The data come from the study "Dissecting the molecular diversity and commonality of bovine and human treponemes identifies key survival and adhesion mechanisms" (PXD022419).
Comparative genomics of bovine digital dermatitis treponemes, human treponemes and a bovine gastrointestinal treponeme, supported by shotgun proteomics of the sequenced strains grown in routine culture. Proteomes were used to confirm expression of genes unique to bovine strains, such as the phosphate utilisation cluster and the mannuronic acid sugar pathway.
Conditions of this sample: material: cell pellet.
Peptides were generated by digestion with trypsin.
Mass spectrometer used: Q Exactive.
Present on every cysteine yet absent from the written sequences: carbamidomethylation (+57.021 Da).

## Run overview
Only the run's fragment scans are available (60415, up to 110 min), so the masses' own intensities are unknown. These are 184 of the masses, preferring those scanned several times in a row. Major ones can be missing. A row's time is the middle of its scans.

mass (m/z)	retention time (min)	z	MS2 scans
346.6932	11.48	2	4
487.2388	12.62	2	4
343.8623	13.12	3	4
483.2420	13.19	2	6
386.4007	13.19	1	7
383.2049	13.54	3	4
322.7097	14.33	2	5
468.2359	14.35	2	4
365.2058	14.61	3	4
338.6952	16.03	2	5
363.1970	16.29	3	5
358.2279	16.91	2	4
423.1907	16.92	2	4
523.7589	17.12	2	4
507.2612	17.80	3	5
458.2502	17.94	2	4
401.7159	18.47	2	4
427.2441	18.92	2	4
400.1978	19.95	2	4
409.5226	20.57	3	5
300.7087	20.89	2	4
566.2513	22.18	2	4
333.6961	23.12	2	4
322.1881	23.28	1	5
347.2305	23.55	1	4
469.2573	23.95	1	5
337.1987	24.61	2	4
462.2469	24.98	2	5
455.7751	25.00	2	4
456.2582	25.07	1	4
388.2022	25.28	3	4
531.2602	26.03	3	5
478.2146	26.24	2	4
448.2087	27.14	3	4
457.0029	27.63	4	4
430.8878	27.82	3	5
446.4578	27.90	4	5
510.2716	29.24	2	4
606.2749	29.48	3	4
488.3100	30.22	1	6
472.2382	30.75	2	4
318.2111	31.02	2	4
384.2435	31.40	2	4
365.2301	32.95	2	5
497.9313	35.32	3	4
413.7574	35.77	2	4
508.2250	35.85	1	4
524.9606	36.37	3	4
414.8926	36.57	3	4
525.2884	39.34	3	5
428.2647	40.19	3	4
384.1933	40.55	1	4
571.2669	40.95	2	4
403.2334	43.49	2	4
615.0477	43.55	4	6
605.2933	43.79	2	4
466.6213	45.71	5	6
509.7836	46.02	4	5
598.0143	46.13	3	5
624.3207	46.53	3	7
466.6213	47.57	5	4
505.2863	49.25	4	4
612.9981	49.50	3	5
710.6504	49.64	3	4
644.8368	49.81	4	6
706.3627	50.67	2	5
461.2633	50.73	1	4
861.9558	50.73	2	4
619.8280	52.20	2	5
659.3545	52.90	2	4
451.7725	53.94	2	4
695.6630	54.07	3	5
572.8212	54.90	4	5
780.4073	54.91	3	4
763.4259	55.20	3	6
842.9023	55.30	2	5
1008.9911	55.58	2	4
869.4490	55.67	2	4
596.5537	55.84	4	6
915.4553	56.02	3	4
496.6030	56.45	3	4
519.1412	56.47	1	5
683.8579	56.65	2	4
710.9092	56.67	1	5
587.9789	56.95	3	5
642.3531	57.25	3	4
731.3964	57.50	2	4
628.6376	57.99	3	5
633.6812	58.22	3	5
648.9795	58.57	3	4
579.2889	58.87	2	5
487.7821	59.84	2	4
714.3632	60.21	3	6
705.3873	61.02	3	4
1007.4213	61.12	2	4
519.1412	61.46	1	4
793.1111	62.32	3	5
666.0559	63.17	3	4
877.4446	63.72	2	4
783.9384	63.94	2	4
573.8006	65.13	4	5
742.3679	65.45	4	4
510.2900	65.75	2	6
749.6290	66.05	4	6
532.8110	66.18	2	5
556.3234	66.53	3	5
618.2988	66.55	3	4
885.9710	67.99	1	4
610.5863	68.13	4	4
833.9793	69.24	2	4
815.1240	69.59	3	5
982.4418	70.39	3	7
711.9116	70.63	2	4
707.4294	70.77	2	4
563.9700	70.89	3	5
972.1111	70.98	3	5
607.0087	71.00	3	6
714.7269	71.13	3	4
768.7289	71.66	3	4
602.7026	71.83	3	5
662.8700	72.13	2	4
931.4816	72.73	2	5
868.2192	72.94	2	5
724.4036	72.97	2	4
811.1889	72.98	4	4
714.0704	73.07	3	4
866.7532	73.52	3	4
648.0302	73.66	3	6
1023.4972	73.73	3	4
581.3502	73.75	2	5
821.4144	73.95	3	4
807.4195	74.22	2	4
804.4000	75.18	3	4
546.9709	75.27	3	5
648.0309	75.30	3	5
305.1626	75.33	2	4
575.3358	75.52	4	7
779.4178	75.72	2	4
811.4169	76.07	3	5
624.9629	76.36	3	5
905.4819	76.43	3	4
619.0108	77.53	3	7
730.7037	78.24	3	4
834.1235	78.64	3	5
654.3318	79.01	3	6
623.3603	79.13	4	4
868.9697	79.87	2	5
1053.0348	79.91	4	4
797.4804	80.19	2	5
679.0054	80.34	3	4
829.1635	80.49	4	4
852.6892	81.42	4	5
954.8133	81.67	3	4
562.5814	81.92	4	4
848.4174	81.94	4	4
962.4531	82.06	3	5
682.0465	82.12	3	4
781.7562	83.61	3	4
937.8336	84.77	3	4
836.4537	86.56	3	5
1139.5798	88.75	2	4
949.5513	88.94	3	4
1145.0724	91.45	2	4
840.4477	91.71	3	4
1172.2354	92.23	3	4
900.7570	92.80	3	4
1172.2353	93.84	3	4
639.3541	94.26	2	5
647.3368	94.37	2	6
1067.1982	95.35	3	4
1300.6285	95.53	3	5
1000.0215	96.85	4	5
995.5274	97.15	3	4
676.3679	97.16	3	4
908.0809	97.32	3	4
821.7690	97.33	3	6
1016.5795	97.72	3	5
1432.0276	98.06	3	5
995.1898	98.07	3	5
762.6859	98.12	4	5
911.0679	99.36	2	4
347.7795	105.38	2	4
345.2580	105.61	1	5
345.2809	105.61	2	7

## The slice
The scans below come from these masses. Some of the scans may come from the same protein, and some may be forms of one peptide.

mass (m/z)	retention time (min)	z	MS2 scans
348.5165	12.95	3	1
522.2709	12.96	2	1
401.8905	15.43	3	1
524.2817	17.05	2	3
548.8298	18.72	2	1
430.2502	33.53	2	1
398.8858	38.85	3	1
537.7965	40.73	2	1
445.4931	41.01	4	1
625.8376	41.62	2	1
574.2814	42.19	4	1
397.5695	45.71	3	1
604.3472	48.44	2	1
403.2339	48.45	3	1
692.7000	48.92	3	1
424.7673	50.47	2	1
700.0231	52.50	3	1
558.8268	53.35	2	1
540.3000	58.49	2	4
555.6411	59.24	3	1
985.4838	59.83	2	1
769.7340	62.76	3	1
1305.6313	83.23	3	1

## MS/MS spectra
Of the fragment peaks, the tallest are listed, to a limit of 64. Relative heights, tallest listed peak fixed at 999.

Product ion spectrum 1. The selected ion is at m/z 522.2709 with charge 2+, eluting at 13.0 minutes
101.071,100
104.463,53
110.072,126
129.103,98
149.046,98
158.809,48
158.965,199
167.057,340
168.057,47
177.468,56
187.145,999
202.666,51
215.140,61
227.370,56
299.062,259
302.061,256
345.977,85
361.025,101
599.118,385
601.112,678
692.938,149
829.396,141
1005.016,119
Best hit: TIADACHKK, probability 0.60
Ion assignments: 829.396 is y_7+ | 215.140 is b_2+ | 129.103 is y_1-H2O+ | 187.145 is a_2+ | 110.072 is imm(H)

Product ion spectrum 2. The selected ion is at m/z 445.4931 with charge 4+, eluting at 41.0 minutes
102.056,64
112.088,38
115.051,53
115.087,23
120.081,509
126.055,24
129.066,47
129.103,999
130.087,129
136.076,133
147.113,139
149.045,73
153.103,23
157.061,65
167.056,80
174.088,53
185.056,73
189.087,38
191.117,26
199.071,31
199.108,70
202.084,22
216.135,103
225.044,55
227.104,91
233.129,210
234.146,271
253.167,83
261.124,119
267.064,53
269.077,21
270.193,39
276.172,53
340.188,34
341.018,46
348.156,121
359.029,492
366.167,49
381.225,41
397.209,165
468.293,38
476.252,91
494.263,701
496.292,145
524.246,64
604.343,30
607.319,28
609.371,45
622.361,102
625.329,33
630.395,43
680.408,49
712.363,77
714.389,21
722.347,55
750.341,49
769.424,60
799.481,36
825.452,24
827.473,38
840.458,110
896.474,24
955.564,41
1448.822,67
Best hit: NSELRPELAFKPYSK, probability 0.99
Ion assignments: 147.113 is y_1+ | 234.146 is y_2+ | 397.209 is y_3+ | 199.108 is y_3++ | 494.263 is y_4+ | 622.361 is y_5+ | 769.424 is y_6+ | 840.458 is y_7+ | 1448.822 is y_12+ | 202.084 is b_2+ | 129.103 is y_1-H2O+ | 130.087 is y_1-NH3+ | 216.135 is y_2-H2O+ | 476.252 is y_4-H2O+ | 604.343 is y_5-H2O+ | 185.056 is b_2-NH3+ | 174.088 is a_2+ | 227.104 is int. PE | 233.129 is int. PY-CO | 261.124 is int. PY | 270.193 is int. LR | 276.172 is int. FK | 340.188 is int. PEL | 348.156 is int. PYS | 496.292 is int. ELRP | 102.056 is imm(E) | 112.088 is imm(R-NH3) | 120.081 is imm(F) | 136.076 is imm(Y)

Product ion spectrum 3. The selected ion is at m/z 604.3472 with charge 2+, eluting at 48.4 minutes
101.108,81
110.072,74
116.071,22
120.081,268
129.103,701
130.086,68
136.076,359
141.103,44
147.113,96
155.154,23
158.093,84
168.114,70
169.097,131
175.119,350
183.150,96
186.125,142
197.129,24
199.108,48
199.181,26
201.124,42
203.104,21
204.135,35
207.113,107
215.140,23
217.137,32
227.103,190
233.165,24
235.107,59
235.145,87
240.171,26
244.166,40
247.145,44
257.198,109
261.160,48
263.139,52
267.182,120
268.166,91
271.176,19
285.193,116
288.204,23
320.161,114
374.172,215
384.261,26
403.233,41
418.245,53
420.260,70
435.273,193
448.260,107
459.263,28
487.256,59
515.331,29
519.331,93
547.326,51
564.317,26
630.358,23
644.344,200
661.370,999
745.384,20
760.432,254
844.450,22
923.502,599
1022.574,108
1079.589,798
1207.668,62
Best hit: KGVYVPEFLR, probability 0.99
Ion assignments: 175.119 is y_1+ | 288.204 is y_2+ | 435.273 is y_3+ | 564.317 is y_4+ | 661.370 is y_5+ | 760.432 is y_6+ | 923.502 is y_7+ | 1022.574 is y_8+ | 1079.589 is y_9+ | 186.125 is b_2+ | 285.193 is b_3+ | 448.260 is b_4+ | 547.326 is b_5+ | 158.093 is y_1-NH3+ | 271.176 is y_2-NH3+ | 418.245 is y_3-NH3+ | 644.344 is y_5-NH3+ | 168.114 is b_2-H2O+ | 169.097 is b_2-NH3+ | 267.182 is b_3-H2O+ | 268.166 is b_3-NH3+ | 101.108 is a_1+ | 257.198 is a_3+ | 420.260 is a_4+ | 519.331 is a_5+ | 197.129 is int. VP | 199.108 is int. PE-CO | 227.103 is int. PE | 233.165 is int. FL-CO | 235.145 is int. VY-CO | 261.160 is int. FL | 263.139 is int. VY | 320.161 is int. GVY | 374.172 is int. PEF | 459.263 is int. VYVP | 487.256 is int. PEFL | 120.081 is imm(F) | 136.076 is imm(Y)

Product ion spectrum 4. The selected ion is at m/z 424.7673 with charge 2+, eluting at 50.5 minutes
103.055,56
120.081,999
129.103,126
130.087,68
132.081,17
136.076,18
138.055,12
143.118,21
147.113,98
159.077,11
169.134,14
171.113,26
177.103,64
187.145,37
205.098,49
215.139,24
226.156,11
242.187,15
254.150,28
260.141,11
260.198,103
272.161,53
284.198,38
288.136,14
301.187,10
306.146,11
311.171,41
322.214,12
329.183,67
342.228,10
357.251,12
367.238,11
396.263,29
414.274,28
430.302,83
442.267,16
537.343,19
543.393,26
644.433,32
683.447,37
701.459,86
Best hit: FGTLGILK, probability 0.99
Ion assignments: 147.113 is y_1+ | 260.198 is y_2+ | 430.302 is y_4+ | 543.393 is y_5+ | 644.433 is y_6+ | 701.459 is y_7+ | 205.098 is b_2+ | 306.146 is b_3+ | 129.103 is y_1-H2O+ | 130.087 is y_1-NH3+ | 242.187 is y_2-H2O+ | 683.447 is y_7-H2O+ | 342.228 is y_7-H2O++ | 288.136 is b_3-H2O+ | 177.103 is a_2+ | 143.118 is int. LG-CO | 159.077 is int. GT | 171.113 is int. LG | 187.145 is int. TL-CO | 215.139 is int. TL | 254.150 is int. GTL-H2O | 272.161 is int. GTL | 284.198 is int. LGI | 329.183 is int. GTLG | 120.081 is imm(F)

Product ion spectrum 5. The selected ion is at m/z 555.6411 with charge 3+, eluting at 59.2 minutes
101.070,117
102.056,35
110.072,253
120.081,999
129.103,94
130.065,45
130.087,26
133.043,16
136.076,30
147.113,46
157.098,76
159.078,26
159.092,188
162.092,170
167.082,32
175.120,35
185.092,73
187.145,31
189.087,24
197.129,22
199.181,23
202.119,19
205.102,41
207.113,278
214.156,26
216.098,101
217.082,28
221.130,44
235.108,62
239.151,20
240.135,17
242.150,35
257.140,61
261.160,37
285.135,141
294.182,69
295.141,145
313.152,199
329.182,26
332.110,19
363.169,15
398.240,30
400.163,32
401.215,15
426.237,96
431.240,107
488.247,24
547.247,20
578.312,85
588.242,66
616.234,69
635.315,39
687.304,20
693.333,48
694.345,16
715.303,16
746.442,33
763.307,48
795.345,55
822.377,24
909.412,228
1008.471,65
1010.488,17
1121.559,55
Best hit: TGWTFNLVETIQKK, probability 0.60
Ion assignments: 147.113 is y_1+ | 746.442 is y_6+ | 159.078 is b_2+ | 129.103 is y_1-H2O+ | 130.087 is y_1-NH3+ | 363.169 is int. TFN | 101.070 is imm(Q) | 102.056 is imm(E) | 120.081 is imm(F) | 159.092 is imm(W)
Probably mixed in: FSPSQLVSEDFHFK, charge 3, m/z 556.61; its peaks: 235.108 is b_2+ | 294.182 is y_2+ | 431.240 is y_3+ | 547.247 is b_5+ | 578.312 is y_4+ | 693.333 is y_5+ | 822.377 is y_6+ | 909.412 is y_7+ | 1121.559 is y_9+

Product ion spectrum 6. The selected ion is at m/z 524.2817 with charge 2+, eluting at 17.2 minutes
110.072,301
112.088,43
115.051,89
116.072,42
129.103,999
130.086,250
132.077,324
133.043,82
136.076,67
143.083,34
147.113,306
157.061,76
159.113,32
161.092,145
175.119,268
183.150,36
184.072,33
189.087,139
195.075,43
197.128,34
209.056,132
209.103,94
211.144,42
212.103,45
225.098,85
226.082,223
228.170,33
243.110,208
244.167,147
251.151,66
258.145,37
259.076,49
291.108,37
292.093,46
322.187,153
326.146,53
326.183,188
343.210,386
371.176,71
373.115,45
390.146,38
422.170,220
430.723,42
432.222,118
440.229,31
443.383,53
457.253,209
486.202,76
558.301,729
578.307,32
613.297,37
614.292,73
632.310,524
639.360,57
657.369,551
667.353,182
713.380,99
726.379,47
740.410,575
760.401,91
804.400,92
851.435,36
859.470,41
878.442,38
Best hit: TSVKPICDK, probability 0.99
Ion assignments: 147.113 is y_1+ | 422.170 is y_3+ | 632.310 is y_5+ | 760.401 is y_6+ | 859.470 is y_7+ | 189.087 is b_2+ | 129.103 is y_1-H2O+ | 130.086 is y_1-NH3+ | 614.292 is y_5-H2O+ | 161.092 is a_2+ | 133.043 is imm(C(cam))
Probably mixed in: NQM[+15.9949]VTNPAR, charge 2, m/z 523.76; its peaks: 175.119 is y_1+ | 243.110 is b_2+ | 343.210 is y_3+ | 390.146 is b_3+ | 457.253 is y_4+ | 558.301 is y_5+ | 657.369 is y_6+ | 804.400 is y_7+

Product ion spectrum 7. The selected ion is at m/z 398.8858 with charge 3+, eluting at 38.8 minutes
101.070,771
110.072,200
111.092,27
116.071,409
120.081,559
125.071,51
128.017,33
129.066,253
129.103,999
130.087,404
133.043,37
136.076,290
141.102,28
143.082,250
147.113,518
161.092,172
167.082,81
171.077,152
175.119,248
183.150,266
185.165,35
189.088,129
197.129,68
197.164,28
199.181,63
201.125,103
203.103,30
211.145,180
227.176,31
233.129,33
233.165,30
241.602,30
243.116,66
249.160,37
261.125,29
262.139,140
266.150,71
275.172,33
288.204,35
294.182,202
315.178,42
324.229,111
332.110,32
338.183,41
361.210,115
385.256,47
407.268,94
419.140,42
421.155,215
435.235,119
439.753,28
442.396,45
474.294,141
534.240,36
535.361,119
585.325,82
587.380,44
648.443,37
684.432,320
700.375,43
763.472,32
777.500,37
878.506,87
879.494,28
Best hit: GASTDDIKLFK, probability 0.99
Ion assignments: 147.113 is y_1+ | 294.182 is y_2+ | 407.268 is y_3+ | 535.361 is y_4+ | 648.443 is y_5+ | 763.472 is y_6+ | 878.506 is y_7+ | 439.753 is y_7++ | 129.066 is b_2+ | 129.103 is y_1-H2O+ | 130.087 is y_1-NH3+ | 101.070 is a_2+ | 332.110 is int. TDD | 419.140 is int. STDD | 120.081 is imm(F)
Probably mixed in: IPIIVDK, charge 2, m/z 399.26; its peaks: 211.145 is b_2+ | 262.139 is y_2+ | 324.229 is b_3+ | 361.210 is y_3+ | 474.294 is y_4+ | 587.380 is y_5+ | 684.432 is y_6+

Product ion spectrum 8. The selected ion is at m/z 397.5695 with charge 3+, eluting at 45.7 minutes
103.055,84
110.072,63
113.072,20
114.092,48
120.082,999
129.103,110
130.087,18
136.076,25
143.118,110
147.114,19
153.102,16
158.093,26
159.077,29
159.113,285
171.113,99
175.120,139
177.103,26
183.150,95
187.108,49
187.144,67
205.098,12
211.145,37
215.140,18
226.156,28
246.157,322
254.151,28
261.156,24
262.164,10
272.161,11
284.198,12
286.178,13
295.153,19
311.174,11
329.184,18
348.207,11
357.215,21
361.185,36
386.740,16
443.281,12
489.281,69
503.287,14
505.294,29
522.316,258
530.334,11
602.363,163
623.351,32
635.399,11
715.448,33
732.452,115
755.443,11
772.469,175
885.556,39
Compared with scan 4, this peptide measures about 342.17 Da heavier. The peaks in common include that scan's b_2+. Shifted by that mass: that scan's y_1+ to 489.281 (y_4+ here), y_2+ to 602.363 (y_5+ here), y_4+ to 772.469 (y_7+ here), y_5+ to 885.556 (y_8+ here).
Best hit: FGTLGILKDAR, probability 0.99
Ion assignments: 175.120 is y_1+ | 246.157 is y_2+ | 361.185 is y_3+ | 489.281 is y_4+ | 602.363 is y_5+ | 715.448 is y_6+ | 772.469 is y_7+ | 386.740 is y_7++ | 885.556 is y_8+ | 443.281 is y_8++ | 522.316 is y_10++ | 205.098 is b_2+ | 158.093 is y_1-NH3+ | 755.443 is y_7-NH3+ | 177.103 is a_2+ | 143.118 is int. LG-CO | 159.077 is int. GT | 171.113 is int. LG | 187.144 is int. TL-CO | 215.140 is int. TL | 254.151 is int. GTL-H2O | 272.161 is int. GTL | 284.198 is int. LGI | 329.184 is int. GTLG | 357.215 is int. LKD | 120.082 is imm(F)

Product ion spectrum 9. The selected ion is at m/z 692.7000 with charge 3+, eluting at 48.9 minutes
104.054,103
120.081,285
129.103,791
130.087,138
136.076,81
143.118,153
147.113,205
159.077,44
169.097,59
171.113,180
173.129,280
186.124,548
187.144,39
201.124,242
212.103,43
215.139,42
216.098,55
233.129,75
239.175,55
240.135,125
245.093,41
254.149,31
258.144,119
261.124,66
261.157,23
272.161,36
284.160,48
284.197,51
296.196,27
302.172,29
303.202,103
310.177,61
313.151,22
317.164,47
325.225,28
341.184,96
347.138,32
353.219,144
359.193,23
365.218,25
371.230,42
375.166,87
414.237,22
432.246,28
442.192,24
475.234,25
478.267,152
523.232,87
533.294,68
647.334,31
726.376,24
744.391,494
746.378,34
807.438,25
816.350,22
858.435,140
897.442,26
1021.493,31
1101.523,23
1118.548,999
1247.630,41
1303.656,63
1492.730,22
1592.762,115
Best hit: LGISLTGMGKPYNPNTEGVK, probability 0.99
Ion assignments: 147.113 is y_1+ | 303.202 is y_3+ | 432.246 is y_4+ | 533.294 is y_5+ | 647.334 is y_6+ | 744.391 is y_7+ | 858.435 is y_8+ | 1021.493 is y_9+ | 1118.548 is y_10+ | 1303.656 is y_12+ | 1592.762 is y_15+ | 171.113 is b_2+ | 284.197 is b_3+ | 371.230 is b_4+ | 129.103 is y_1-H2O+ | 130.087 is y_1-NH3+ | 414.237 is y_4-H2O+ | 258.144 is y_5-H2O++ | 726.376 is y_7-H2O+ | 1101.523 is y_10-NH3+ | 353.219 is b_4-H2O+ | 143.118 is a_2+ | 159.077 is int. TG | 173.129 is int. IS-CO | 186.124 is int. GK | 187.144 is int. LT-CO | 201.124 is int. IS | 212.103 is int. NP | 215.139 is int. LT | 216.098 is int. NT | 233.129 is int. PY-CO | 254.149 is int. LTG-H2O | 261.124 is int. PY | 272.161 is int. LTG | 284.160 is int. SLT-H2O | 302.172 is int. SLT | 313.151 is int. PNT | 317.164 is int. MGK | 347.138 is int. TGMG | 359.193 is int. SLTG | 375.166 is int. PYN | 442.192 is int. PNTE | 104.054 is imm(M) | 136.076 is imm(Y)

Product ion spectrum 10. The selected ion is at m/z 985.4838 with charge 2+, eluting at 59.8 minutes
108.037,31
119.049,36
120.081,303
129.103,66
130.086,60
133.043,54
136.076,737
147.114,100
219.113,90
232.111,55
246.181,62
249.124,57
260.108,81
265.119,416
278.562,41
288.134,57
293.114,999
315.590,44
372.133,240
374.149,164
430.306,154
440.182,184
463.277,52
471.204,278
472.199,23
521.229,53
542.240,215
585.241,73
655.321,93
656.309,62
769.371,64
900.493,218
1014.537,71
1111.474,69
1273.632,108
Best hit: YEFASVCVNPCNVAIVK, probability 0.99
Ion assignments: 147.114 is y_1+ | 246.181 is y_2+ | 430.306 is y_4+ | 900.493 is y_8+ | 1014.537 is y_9+ | 1273.632 is y_11+ | 293.114 is b_2+ | 440.182 is b_3+ | 129.103 is y_1-H2O+ | 130.086 is y_1-NH3+ | 265.119 is a_2+ | 219.113 is int. FA | 232.111 is int. VC-CO | 260.108 is int. VC | 372.133 is int. NPC | 374.149 is int. CVN | 471.204 is int. CVNP | 542.240 is int. PCNVA | 655.321 is int. PCNVAI | 120.081 is imm(F) | 133.043 is imm(C(cam)) | 136.076 is imm(Y)

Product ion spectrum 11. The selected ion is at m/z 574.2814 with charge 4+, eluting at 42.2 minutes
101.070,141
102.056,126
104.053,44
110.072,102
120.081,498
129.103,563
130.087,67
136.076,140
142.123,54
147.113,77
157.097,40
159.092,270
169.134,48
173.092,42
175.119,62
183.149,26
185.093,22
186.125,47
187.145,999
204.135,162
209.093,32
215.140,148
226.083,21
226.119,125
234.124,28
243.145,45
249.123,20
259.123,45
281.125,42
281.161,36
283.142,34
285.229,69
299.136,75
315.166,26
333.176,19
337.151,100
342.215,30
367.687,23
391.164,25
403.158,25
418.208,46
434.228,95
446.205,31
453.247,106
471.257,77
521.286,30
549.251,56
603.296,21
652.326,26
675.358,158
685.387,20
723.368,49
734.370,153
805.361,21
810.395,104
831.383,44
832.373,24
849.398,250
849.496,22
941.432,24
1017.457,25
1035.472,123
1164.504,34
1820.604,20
Best hit: TLENKVPSNFEWN[+0.9840]GKDTEGK, probability 0.99
Ion assignments: 147.113 is y_1+ | 204.135 is y_2+ | 333.176 is y_3+ | 434.228 is y_4+ | 549.251 is y_5+ | 734.370 is y_7+ | 367.687 is y_7++ | 849.398 is y_8+ | 1035.472 is y_9+ | 1164.504 is y_10+ | 805.361 is y_14++ | 215.140 is b_2+ | 685.387 is b_6+ | 723.368 is b_12++ | 129.103 is y_1-H2O+ | 130.087 is y_1-NH3+ | 186.125 is y_2-H2O+ | 315.166 is y_3-H2O+ | 831.383 is y_8-H2O+ | 832.373 is y_8-NH3+ | 1017.457 is y_9-H2O+ | 187.145 is a_2+ | 157.097 is int. PS-CO | 185.093 is int. PS | 243.145 is int. NK | 281.125 is int. PSN-H2O | 299.136 is int. PSN | 342.215 is int. NKV | 391.164 is int. NFE | 446.205 is int. PSNF | 471.257 is int. ENKV | 102.056 is imm(E) | 120.081 is imm(F) | 159.092 is imm(W)

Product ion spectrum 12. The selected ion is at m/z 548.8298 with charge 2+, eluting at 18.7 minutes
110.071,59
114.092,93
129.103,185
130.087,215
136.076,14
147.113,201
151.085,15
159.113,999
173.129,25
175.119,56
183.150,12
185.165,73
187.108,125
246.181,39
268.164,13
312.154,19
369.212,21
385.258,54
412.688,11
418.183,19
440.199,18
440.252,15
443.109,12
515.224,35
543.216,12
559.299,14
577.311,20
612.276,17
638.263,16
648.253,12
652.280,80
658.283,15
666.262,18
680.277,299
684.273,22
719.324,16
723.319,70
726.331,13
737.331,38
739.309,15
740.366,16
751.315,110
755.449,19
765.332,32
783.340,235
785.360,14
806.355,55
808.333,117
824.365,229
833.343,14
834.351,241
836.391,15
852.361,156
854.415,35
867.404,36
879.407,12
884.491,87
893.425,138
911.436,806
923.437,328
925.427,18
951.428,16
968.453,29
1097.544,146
Best hit: VIENKQPIR, probability 0.55
Ion assignments: 175.119 is y_1+ | 385.258 is y_3+ | 755.449 is y_6+ | 884.491 is y_7+ | 185.165 is a_2+

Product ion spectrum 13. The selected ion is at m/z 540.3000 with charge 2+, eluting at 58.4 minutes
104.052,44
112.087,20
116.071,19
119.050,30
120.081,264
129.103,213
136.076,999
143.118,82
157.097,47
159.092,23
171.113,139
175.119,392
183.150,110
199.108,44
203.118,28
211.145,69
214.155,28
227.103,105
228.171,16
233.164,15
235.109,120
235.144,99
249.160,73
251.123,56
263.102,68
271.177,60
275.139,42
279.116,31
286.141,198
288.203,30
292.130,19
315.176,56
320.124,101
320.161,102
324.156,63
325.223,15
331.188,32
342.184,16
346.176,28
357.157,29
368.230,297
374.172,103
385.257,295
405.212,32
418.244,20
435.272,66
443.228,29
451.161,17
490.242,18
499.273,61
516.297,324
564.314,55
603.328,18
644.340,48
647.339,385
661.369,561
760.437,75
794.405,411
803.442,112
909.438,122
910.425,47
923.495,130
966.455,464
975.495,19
Relative to scan 3, the neutral mass is about 128.09 Da lighter. The peaks in common include that scan's y_1+, y_2+, y_3+, y_4+, y_5+, y_6+ and y_7+. Moved by the same mass: that scan's b_3+ to 157.097 (b_2+ here), b_4+ to 320.161 (b_3+ here).
Best hit: GVYVPEFLR, probability 0.99
Ion assignments: 175.119 is y_1+ | 288.203 is y_2+ | 435.272 is y_3+ | 564.314 is y_4+ | 661.369 is y_5+ | 331.188 is y_5++ | 760.437 is y_6+ | 923.495 is y_7+ | 157.097 is b_2+ | 320.161 is b_3+ | 271.177 is y_2-NH3+ | 418.244 is y_3-NH3+ | 644.340 is y_5-NH3+ | 129.103 is a_2+ | 199.108 is int. PE-CO | 227.103 is int. PE | 374.172 is int. PEF | 112.087 is imm(R-NH3) | 120.081 is imm(F) | 136.076 is imm(Y)
Probably mixed in: LGDFMMPIR, charge 2, m/z 540.27; its peaks: 171.113 is b_2+ | 286.141 is b_3+ | 385.257 is y_3+ | 516.297 is y_4+ | 647.339 is y_5+ | 794.405 is y_6+ | 909.438 is y_7+ | 966.455 is y_8+

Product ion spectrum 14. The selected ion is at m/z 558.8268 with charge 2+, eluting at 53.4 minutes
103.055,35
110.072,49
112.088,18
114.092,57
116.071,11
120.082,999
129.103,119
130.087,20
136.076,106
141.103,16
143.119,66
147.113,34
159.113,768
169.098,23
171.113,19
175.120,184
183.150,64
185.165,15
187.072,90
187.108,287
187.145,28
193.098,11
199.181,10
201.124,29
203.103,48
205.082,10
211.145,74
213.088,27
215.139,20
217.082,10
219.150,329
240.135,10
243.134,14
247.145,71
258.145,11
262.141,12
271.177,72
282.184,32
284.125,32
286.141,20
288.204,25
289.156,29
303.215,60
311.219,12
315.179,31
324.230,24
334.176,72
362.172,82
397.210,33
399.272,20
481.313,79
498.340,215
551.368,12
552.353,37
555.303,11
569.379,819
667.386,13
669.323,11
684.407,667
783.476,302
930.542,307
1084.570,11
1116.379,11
Best hit: SVFVDAPIIR, probability 0.99
Ion assignments: 175.120 is y_1+ | 288.204 is y_2+ | 498.340 is y_4+ | 569.379 is y_5+ | 684.407 is y_6+ | 783.476 is y_7+ | 930.542 is y_8+ | 187.108 is b_2+ | 334.176 is b_3+ | 271.177 is y_2-NH3+ | 481.313 is y_4-NH3+ | 552.353 is y_5-NH3+ | 667.386 is y_6-NH3+ | 169.098 is b_2-H2O+ | 159.113 is a_2+ | 183.150 is int. PI-CO | 187.072 is int. DA | 211.145 is int. PI | 219.150 is int. VF-CO | 247.145 is int. VF | 282.184 is int. API | 284.125 is int. DAP | 286.141 is int. VDA | 324.230 is int. PII | 362.172 is int. FVD | 397.210 is int. DAPI | 112.088 is imm(R-NH3) | 120.082 is imm(F)

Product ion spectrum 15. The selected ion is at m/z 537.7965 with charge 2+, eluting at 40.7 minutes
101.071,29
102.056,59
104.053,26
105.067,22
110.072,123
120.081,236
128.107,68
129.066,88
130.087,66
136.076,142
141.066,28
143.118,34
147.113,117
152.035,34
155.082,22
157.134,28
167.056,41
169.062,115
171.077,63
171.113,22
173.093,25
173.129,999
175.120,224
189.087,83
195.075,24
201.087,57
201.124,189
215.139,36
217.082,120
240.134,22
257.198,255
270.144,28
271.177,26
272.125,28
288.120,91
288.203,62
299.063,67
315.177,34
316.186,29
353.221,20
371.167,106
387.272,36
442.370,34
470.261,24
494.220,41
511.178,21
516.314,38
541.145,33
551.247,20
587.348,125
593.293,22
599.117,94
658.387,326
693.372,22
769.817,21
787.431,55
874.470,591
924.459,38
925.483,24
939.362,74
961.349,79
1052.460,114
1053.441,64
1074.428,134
Best hit: SISEAAEVLR, probability 0.99
Ion assignments: 175.120 is y_1+ | 288.203 is y_2+ | 387.272 is y_3+ | 516.314 is y_4+ | 587.348 is y_5+ | 658.387 is y_6+ | 787.431 is y_7+ | 874.470 is y_8+ | 201.124 is b_2+ | 271.177 is y_2-NH3+ | 270.144 is b_3-H2O+ | 173.129 is a_2+ | 173.093 is int. EA-CO | 189.087 is int. SE-CO | 201.087 is int. EA | 217.082 is int. SE | 272.125 is int. EAA | 288.120 is int. SEA | 102.056 is imm(E)

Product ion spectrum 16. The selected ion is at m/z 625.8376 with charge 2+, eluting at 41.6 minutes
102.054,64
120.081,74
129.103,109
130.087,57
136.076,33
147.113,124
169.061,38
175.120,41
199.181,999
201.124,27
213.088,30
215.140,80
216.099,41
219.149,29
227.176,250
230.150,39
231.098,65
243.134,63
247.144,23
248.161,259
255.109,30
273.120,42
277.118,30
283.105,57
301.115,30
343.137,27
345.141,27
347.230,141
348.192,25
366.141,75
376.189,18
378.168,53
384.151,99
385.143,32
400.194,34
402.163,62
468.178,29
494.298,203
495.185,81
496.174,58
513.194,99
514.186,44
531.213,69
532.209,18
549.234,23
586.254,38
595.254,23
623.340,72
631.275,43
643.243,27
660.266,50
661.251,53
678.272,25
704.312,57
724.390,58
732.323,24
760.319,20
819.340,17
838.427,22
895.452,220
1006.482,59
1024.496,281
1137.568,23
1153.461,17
Best hit: LLEGNTEFVTK, probability 0.99
Ion assignments: 147.113 is y_1+ | 248.161 is y_2+ | 347.230 is y_3+ | 494.298 is y_4+ | 623.340 is y_5+ | 724.390 is y_6+ | 838.427 is y_7+ | 895.452 is y_8+ | 1024.496 is y_9+ | 227.176 is b_2+ | 129.103 is y_1-H2O+ | 130.087 is y_1-NH3+ | 230.150 is y_2-H2O+ | 1006.482 is y_9-H2O+ | 199.181 is a_2+ | 201.124 is int. VT | 213.088 is int. TE-H2O | 215.140 is int. LE-CO | 216.099 is int. NT | 219.149 is int. FV-CO | 231.098 is int. TE | 243.134 is int. LE | 247.144 is int. FV | 255.109 is int. GNT-H2O | 273.120 is int. GNT | 277.118 is int. EF | 283.105 is int. EGN-H2O | 301.115 is int. EGN | 345.141 is int. NTE | 348.192 is int. FVT | 376.189 is int. EFV | 378.168 is int. TEF | 402.163 is int. EGNT | 102.054 is imm(E) | 120.081 is imm(F)

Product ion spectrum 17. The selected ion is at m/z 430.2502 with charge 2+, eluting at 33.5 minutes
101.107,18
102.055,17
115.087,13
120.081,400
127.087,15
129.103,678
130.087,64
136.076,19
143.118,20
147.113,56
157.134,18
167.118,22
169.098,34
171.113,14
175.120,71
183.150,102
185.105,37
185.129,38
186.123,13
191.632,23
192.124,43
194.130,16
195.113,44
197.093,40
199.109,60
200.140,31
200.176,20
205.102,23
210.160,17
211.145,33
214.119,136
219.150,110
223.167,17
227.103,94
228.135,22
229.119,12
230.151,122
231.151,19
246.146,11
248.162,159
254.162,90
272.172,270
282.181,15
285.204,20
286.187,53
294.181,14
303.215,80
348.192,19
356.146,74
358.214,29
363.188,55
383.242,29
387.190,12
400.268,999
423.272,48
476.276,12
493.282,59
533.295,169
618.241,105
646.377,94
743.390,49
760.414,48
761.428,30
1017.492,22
Best hit: VNIGIDTK, probability 0.99
Ion assignments: 147.113 is y_1+ | 248.162 is y_2+ | 363.188 is y_3+ | 476.276 is y_4+ | 533.295 is y_5+ | 646.377 is y_6+ | 760.414 is y_7+ | 214.119 is b_2+ | 129.103 is y_1-H2O+ | 130.087 is y_1-NH3+ | 230.151 is y_2-H2O+ | 743.390 is y_7-NH3+ | 197.093 is b_2-NH3+ | 186.123 is a_2+ | 101.107 is imm(K)

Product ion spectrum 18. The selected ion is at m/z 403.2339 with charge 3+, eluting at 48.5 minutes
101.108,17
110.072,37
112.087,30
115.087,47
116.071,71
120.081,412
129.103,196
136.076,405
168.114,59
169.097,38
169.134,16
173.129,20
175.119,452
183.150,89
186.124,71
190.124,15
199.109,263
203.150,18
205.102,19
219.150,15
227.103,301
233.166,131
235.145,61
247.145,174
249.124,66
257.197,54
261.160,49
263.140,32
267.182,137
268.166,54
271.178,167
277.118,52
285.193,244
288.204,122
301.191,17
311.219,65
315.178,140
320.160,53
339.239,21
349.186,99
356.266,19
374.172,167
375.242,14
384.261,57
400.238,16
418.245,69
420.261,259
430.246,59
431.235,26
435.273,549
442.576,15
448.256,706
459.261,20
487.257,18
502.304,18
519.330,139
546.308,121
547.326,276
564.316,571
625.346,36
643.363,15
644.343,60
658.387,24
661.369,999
Same neutral mass as scan 3, in a different charge state and at about the same time. Recurring here: that scan's b_3+, b_4+, b_5+, y_1+, y_2+, y_3+, y_4+ and y_5+.
Best hit: KGVYVPEFLR, probability 0.99
Ion assignments: 175.119 is y_1+ | 288.204 is y_2+ | 435.273 is y_3+ | 564.316 is y_4+ | 661.369 is y_5+ | 186.124 is b_2+ | 285.193 is b_3+ | 448.256 is b_4+ | 547.326 is b_5+ | 271.178 is y_2-NH3+ | 418.245 is y_3-NH3+ | 546.308 is y_4-H2O+ | 643.363 is y_5-H2O+ | 644.343 is y_5-NH3+ | 168.114 is b_2-H2O+ | 169.097 is b_2-NH3+ | 267.182 is b_3-H2O+ | 268.166 is b_3-NH3+ | 430.246 is b_4-H2O+ | 431.235 is b_4-NH3+ | 101.108 is a_1+ | 257.197 is a_3+ | 420.261 is a_4+ | 519.330 is a_5+ | 199.109 is int. PE-CO | 227.103 is int. PE | 233.166 is int. FL-CO | 235.145 is int. VY-CO | 249.124 is int. EF-CO | 261.160 is int. FL | 263.140 is int. VY | 277.118 is int. EF | 320.160 is int. GVY | 374.172 is int. PEF | 459.261 is int. VYVP | 487.257 is int. PEFL | 112.087 is imm(R-NH3) | 120.081 is imm(F) | 136.076 is imm(Y)

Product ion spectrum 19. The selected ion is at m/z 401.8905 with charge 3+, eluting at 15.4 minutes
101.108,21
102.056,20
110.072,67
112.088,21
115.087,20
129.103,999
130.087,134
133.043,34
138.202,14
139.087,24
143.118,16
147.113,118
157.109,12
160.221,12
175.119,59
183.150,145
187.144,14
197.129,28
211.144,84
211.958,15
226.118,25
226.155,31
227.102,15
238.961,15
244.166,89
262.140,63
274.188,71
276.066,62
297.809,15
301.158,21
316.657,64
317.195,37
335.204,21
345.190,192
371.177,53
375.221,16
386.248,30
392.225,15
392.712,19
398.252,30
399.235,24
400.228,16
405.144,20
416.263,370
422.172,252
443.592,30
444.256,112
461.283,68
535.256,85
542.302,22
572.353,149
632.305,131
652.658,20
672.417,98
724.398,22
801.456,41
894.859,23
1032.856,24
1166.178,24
Against scan 6, the neutral mass is about 156.10 Da heavier. The peaks in common include scan 6's y_1+, y_3+ and y_5+. Shifted by that mass: scan 6's b_2+ to 345.190 (b_3+ here).
Best hit: RTSVKPICDK, probability 0.99
Ion assignments: 147.113 is y_1+ | 262.140 is y_2+ | 422.172 is y_3+ | 535.256 is y_4+ | 632.305 is y_5+ | 316.657 is y_5++ | 345.190 is b_3+ | 444.256 is b_4+ | 572.353 is b_5+ | 335.204 is b_6++ | 129.103 is y_1-H2O+ | 130.087 is y_1-NH3+ | 405.144 is y_3-NH3+ | 317.195 is a_3+ | 416.263 is a_4+ | 371.177 is int. PIC | 101.108 is imm(K) | 112.088 is imm(R-NH3) | 133.043 is imm(C(cam))

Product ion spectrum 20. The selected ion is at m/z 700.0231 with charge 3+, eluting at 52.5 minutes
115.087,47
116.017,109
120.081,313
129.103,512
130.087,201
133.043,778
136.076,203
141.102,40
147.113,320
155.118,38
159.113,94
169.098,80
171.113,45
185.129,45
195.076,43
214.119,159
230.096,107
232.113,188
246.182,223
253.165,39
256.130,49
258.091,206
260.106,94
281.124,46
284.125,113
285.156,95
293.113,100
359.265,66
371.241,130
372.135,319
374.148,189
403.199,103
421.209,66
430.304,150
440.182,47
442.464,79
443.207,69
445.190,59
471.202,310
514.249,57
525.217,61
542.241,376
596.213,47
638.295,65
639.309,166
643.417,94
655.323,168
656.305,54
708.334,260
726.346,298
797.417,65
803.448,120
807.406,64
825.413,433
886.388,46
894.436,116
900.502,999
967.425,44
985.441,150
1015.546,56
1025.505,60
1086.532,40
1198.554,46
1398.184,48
Relative to scan 10, this peptide measures about 128.09 Da heavier. The peaks in common include that scan's y_1+, y_2+, y_4+ and y_8+. Moved by the same mass: scan 10's b_2+ to 421.209 (b_3+ here).
Best hit: KYEFASVCVNPCNVAIVK, probability 0.99
Ion assignments: 147.113 is y_1+ | 246.182 is y_2+ | 359.265 is y_3+ | 430.304 is y_4+ | 643.417 is y_6+ | 803.448 is y_7+ | 900.502 is y_8+ | 421.209 is b_3+ | 639.309 is b_5+ | 726.346 is b_6+ | 825.413 is b_7+ | 985.441 is b_8+ | 1198.554 is b_10+ | 129.103 is y_1-H2O+ | 130.087 is y_1-NH3+ | 403.199 is b_3-H2O+ | 708.334 is b_6-H2O+ | 807.406 is b_7-H2O+ | 967.425 is b_8-H2O+ | 797.417 is a_7+ | 171.113 is int. VA | 185.129 is int. AI | 214.119 is int. VN | 230.096 is int. PC-CO | 232.113 is int. VC-CO | 258.091 is int. PC | 260.106 is int. VC | 285.156 is int. NVA | 293.113 is int. YE | 372.135 is int. NPC | 374.148 is int. CVN | 440.182 is int. YEF | 445.190 is int. CNVA | 471.202 is int. CVNP | 542.241 is int. PCNVA | 655.323 is int. PCNVAI | 120.081 is imm(F) | 133.043 is imm(C(cam)) | 136.076 is imm(Y)

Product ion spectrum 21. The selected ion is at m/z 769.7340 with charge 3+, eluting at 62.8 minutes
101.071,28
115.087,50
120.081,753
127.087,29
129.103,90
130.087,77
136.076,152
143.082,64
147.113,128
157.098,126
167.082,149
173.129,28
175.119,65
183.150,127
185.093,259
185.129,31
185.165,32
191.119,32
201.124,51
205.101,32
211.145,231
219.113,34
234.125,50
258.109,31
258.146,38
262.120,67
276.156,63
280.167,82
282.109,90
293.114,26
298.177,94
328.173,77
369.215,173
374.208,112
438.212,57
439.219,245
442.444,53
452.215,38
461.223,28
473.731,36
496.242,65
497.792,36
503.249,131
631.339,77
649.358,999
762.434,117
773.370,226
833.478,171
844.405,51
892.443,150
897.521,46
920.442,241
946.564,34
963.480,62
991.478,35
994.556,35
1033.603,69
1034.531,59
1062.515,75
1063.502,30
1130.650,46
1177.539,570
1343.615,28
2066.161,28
Best hit: GNRPSFNFAADPSIAIPLYEK, probability 0.99
Ion assignments: 147.113 is y_1+ | 276.156 is y_2+ | 439.219 is y_3+ | 649.358 is y_5+ | 762.434 is y_6+ | 833.478 is y_7+ | 946.564 is y_8+ | 1033.603 is y_9+ | 1130.650 is y_10+ | 328.173 is b_3+ | 773.370 is b_7+ | 920.442 is b_8+ | 991.478 is b_9+ | 496.242 is b_9++ | 1062.515 is b_10+ | 1177.539 is b_11+ | 129.103 is y_1-H2O+ | 130.087 is y_1-NH3+ | 258.146 is y_2-H2O+ | 452.215 is b_8-NH3++ | 1343.615 is b_13-H2O+ | 892.443 is a_8+ | 963.480 is a_9+ | 115.087 is int. AA-CO | 143.082 is int. AA | 157.098 is int. PS-CO | 167.082 is int. PS-H2O | 173.129 is int. SI-CO | 183.150 is int. IP-CO | 185.093 is int. PS | 185.129 is int. IA | 191.119 is int. FA-CO | 201.124 is int. SI | 211.145 is int. IP | 219.113 is int. FA | 234.125 is int. FN-CO | 258.109 is int. AAD | 262.120 is int. FN | 280.167 is int. PSI-H2O | 293.114 is int. YE | 298.177 is int. PSI | 369.215 is int. PSIA | 374.208 is int. PLY | 503.249 is int. PLYE | 120.081 is imm(F) | 136.076 is imm(Y)

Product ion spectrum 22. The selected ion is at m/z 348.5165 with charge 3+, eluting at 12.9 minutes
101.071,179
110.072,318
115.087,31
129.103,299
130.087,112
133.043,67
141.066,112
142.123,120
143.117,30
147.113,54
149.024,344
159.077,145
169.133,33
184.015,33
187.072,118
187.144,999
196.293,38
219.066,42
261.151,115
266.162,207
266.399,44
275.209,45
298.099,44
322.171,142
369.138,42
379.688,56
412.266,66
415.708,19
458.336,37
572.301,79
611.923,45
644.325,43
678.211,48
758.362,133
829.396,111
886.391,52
Best hit: TIADACHKK, probability 0.99
Ion assignments: 147.113 is y_1+ | 275.209 is y_2+ | 412.266 is y_3+ | 572.301 is y_4+ | 322.171 is y_5++ | 758.362 is y_6+ | 379.688 is y_6++ | 829.396 is y_7+ | 129.103 is y_1-H2O+ | 130.087 is y_1-NH3+ | 187.144 is a_2+ | 159.077 is int. AD-CO | 187.072 is int. AD | 266.162 is int. HK | 298.099 is int. CH | 110.072 is imm(H) | 133.043 is imm(C(cam))

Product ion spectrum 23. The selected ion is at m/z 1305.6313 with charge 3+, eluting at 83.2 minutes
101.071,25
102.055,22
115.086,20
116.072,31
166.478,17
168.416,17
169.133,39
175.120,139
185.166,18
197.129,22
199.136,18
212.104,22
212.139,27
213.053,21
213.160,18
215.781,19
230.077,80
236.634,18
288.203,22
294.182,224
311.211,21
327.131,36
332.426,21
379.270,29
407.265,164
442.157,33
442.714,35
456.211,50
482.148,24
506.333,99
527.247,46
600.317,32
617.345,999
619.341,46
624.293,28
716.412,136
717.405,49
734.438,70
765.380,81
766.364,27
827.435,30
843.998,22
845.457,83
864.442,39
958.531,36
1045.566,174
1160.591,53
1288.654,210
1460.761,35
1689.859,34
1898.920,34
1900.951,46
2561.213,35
Best hit: DNEPPVIVLDYPTEQAFSPNDDGIQDSLEVPMTIR, probability 0.90
Ion assignments: 175.120 is y_1+ | 288.203 is y_2+ | 617.345 is y_5+ | 716.412 is y_6+ | 845.457 is y_7+ | 958.531 is y_8+ | 1045.566 is y_9+ | 1160.591 is y_10+ | 1288.654 is y_11+ | 230.077 is b_2+ | 765.380 is b_7+ | 864.442 is b_8+ | 600.317 is y_5-NH3+ | 827.435 is y_7-H2O+ | 213.053 is b_2-NH3+ | 169.133 is int. PV-CO | 185.166 is int. VI-CO | 197.129 is int. PV | 212.104 is int. PN | 213.160 is int. VI | 294.182 is int. PPV | 327.131 is int. PND | 407.265 is int. PPVI | 442.157 is int. PNDD | 456.211 is int. PTEQ | 506.333 is int. PPVIV | 527.247 is int. PTEQA | 101.071 is imm(Q) | 102.055 is imm(E)

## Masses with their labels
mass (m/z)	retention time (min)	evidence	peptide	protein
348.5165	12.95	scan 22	TIADACHKK	deoC
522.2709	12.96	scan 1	TIADACHKK (uncertain)	deoC, if the peptide is right
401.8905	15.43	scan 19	RTSVKPICDK	rpmJ
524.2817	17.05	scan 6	TSVKPICDK	rpmJ
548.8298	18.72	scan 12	VIENKQPIR (uncertain)	OmpA family protein (A0A0B7GVL3), if the peptide is right
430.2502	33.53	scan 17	VNIGIDTK	OmpA family protein (A0A0B7GVL3)
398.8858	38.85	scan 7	GASTDDIKLFK	deoC
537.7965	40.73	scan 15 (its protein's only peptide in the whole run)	SISEAAEVLR	SAM-dependent methyltransferase (A0A0B7GXQ2) (rests on one peptide)
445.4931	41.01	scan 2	NSELRPELAFKPYSK	OmpA family protein (A0A0B7GVL3)
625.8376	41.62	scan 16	LLEGNTEFVTK	deoC
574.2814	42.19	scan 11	TLENKVPSNFEWN[+0.9840]GKDTEGK	OmpA family protein (A0A0B7GVL3)
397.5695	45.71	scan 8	FGTLGILKDAR	OmpA family protein (A0A0B7GVL3)
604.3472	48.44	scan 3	KGVYVPEFLR	OmpA family protein (A0A0B7GVL3)
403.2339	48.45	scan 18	KGVYVPEFLR	OmpA family protein (A0A0B7GVL3)
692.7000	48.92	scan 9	LGISLTGMGKPYNPNTEGVK	OmpA family protein (A0A0B7GVL3)
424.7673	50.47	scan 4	FGTLGILK	OmpA family protein (A0A0B7GVL3)
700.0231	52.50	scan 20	KYEFASVCVNPCNVAIVK	deoC
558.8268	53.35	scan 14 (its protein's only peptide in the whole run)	SVFVDAPIIR	Flavin reductase family protein (A0A0B7GYL9) (rests on one peptide)
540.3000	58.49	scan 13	GVYVPEFLR	OmpA family protein (A0A0B7GVL3)
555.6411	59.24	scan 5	TGWTFNLVETIQKK (uncertain)	OmpA family protein (A0A0B7GVL3), if the peptide is right
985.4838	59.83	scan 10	YEFASVCVNPCNVAIVK	deoC
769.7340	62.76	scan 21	GNRPSFNFAADPSIAIPLYEK	dtd
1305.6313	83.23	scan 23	DNEPPVIVLDYPTEQAFSPNDDGIQDSLEVPMTIR	OmpA family protein (A0A0B7GVL3)

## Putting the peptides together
- Scans 2, 3, 4, 8, 9, 11, 13, 17, 18 and 23: 9 peptides of OmpA family protein (TPHV1_20129, A0A0B7GVL3, Treponema phagedenis). These scans cover residues 170-200, 302-316, 333-367, 414-423, 521-540 and 577-584 of its 1347 residues. Scans 5 and 12 may belong here too.
- Scans 6 and 19: 2 peptides of Large ribosomal subunit protein bL36 (rpmJ, A0AAE6M872, Treponema phagedenis). These scans cover residues 4-13 of its 37 residues.
- Scans 7, 10, 16, 20 and 22: 5 peptides of Deoxyribose-phosphate aldolase (deoC, A0A0B7GYM3, Treponema phagedenis). These scans cover residues 30-47, 97-107, 111-119 and 162-172 of its 215 residues. Scan 1 may belong here too.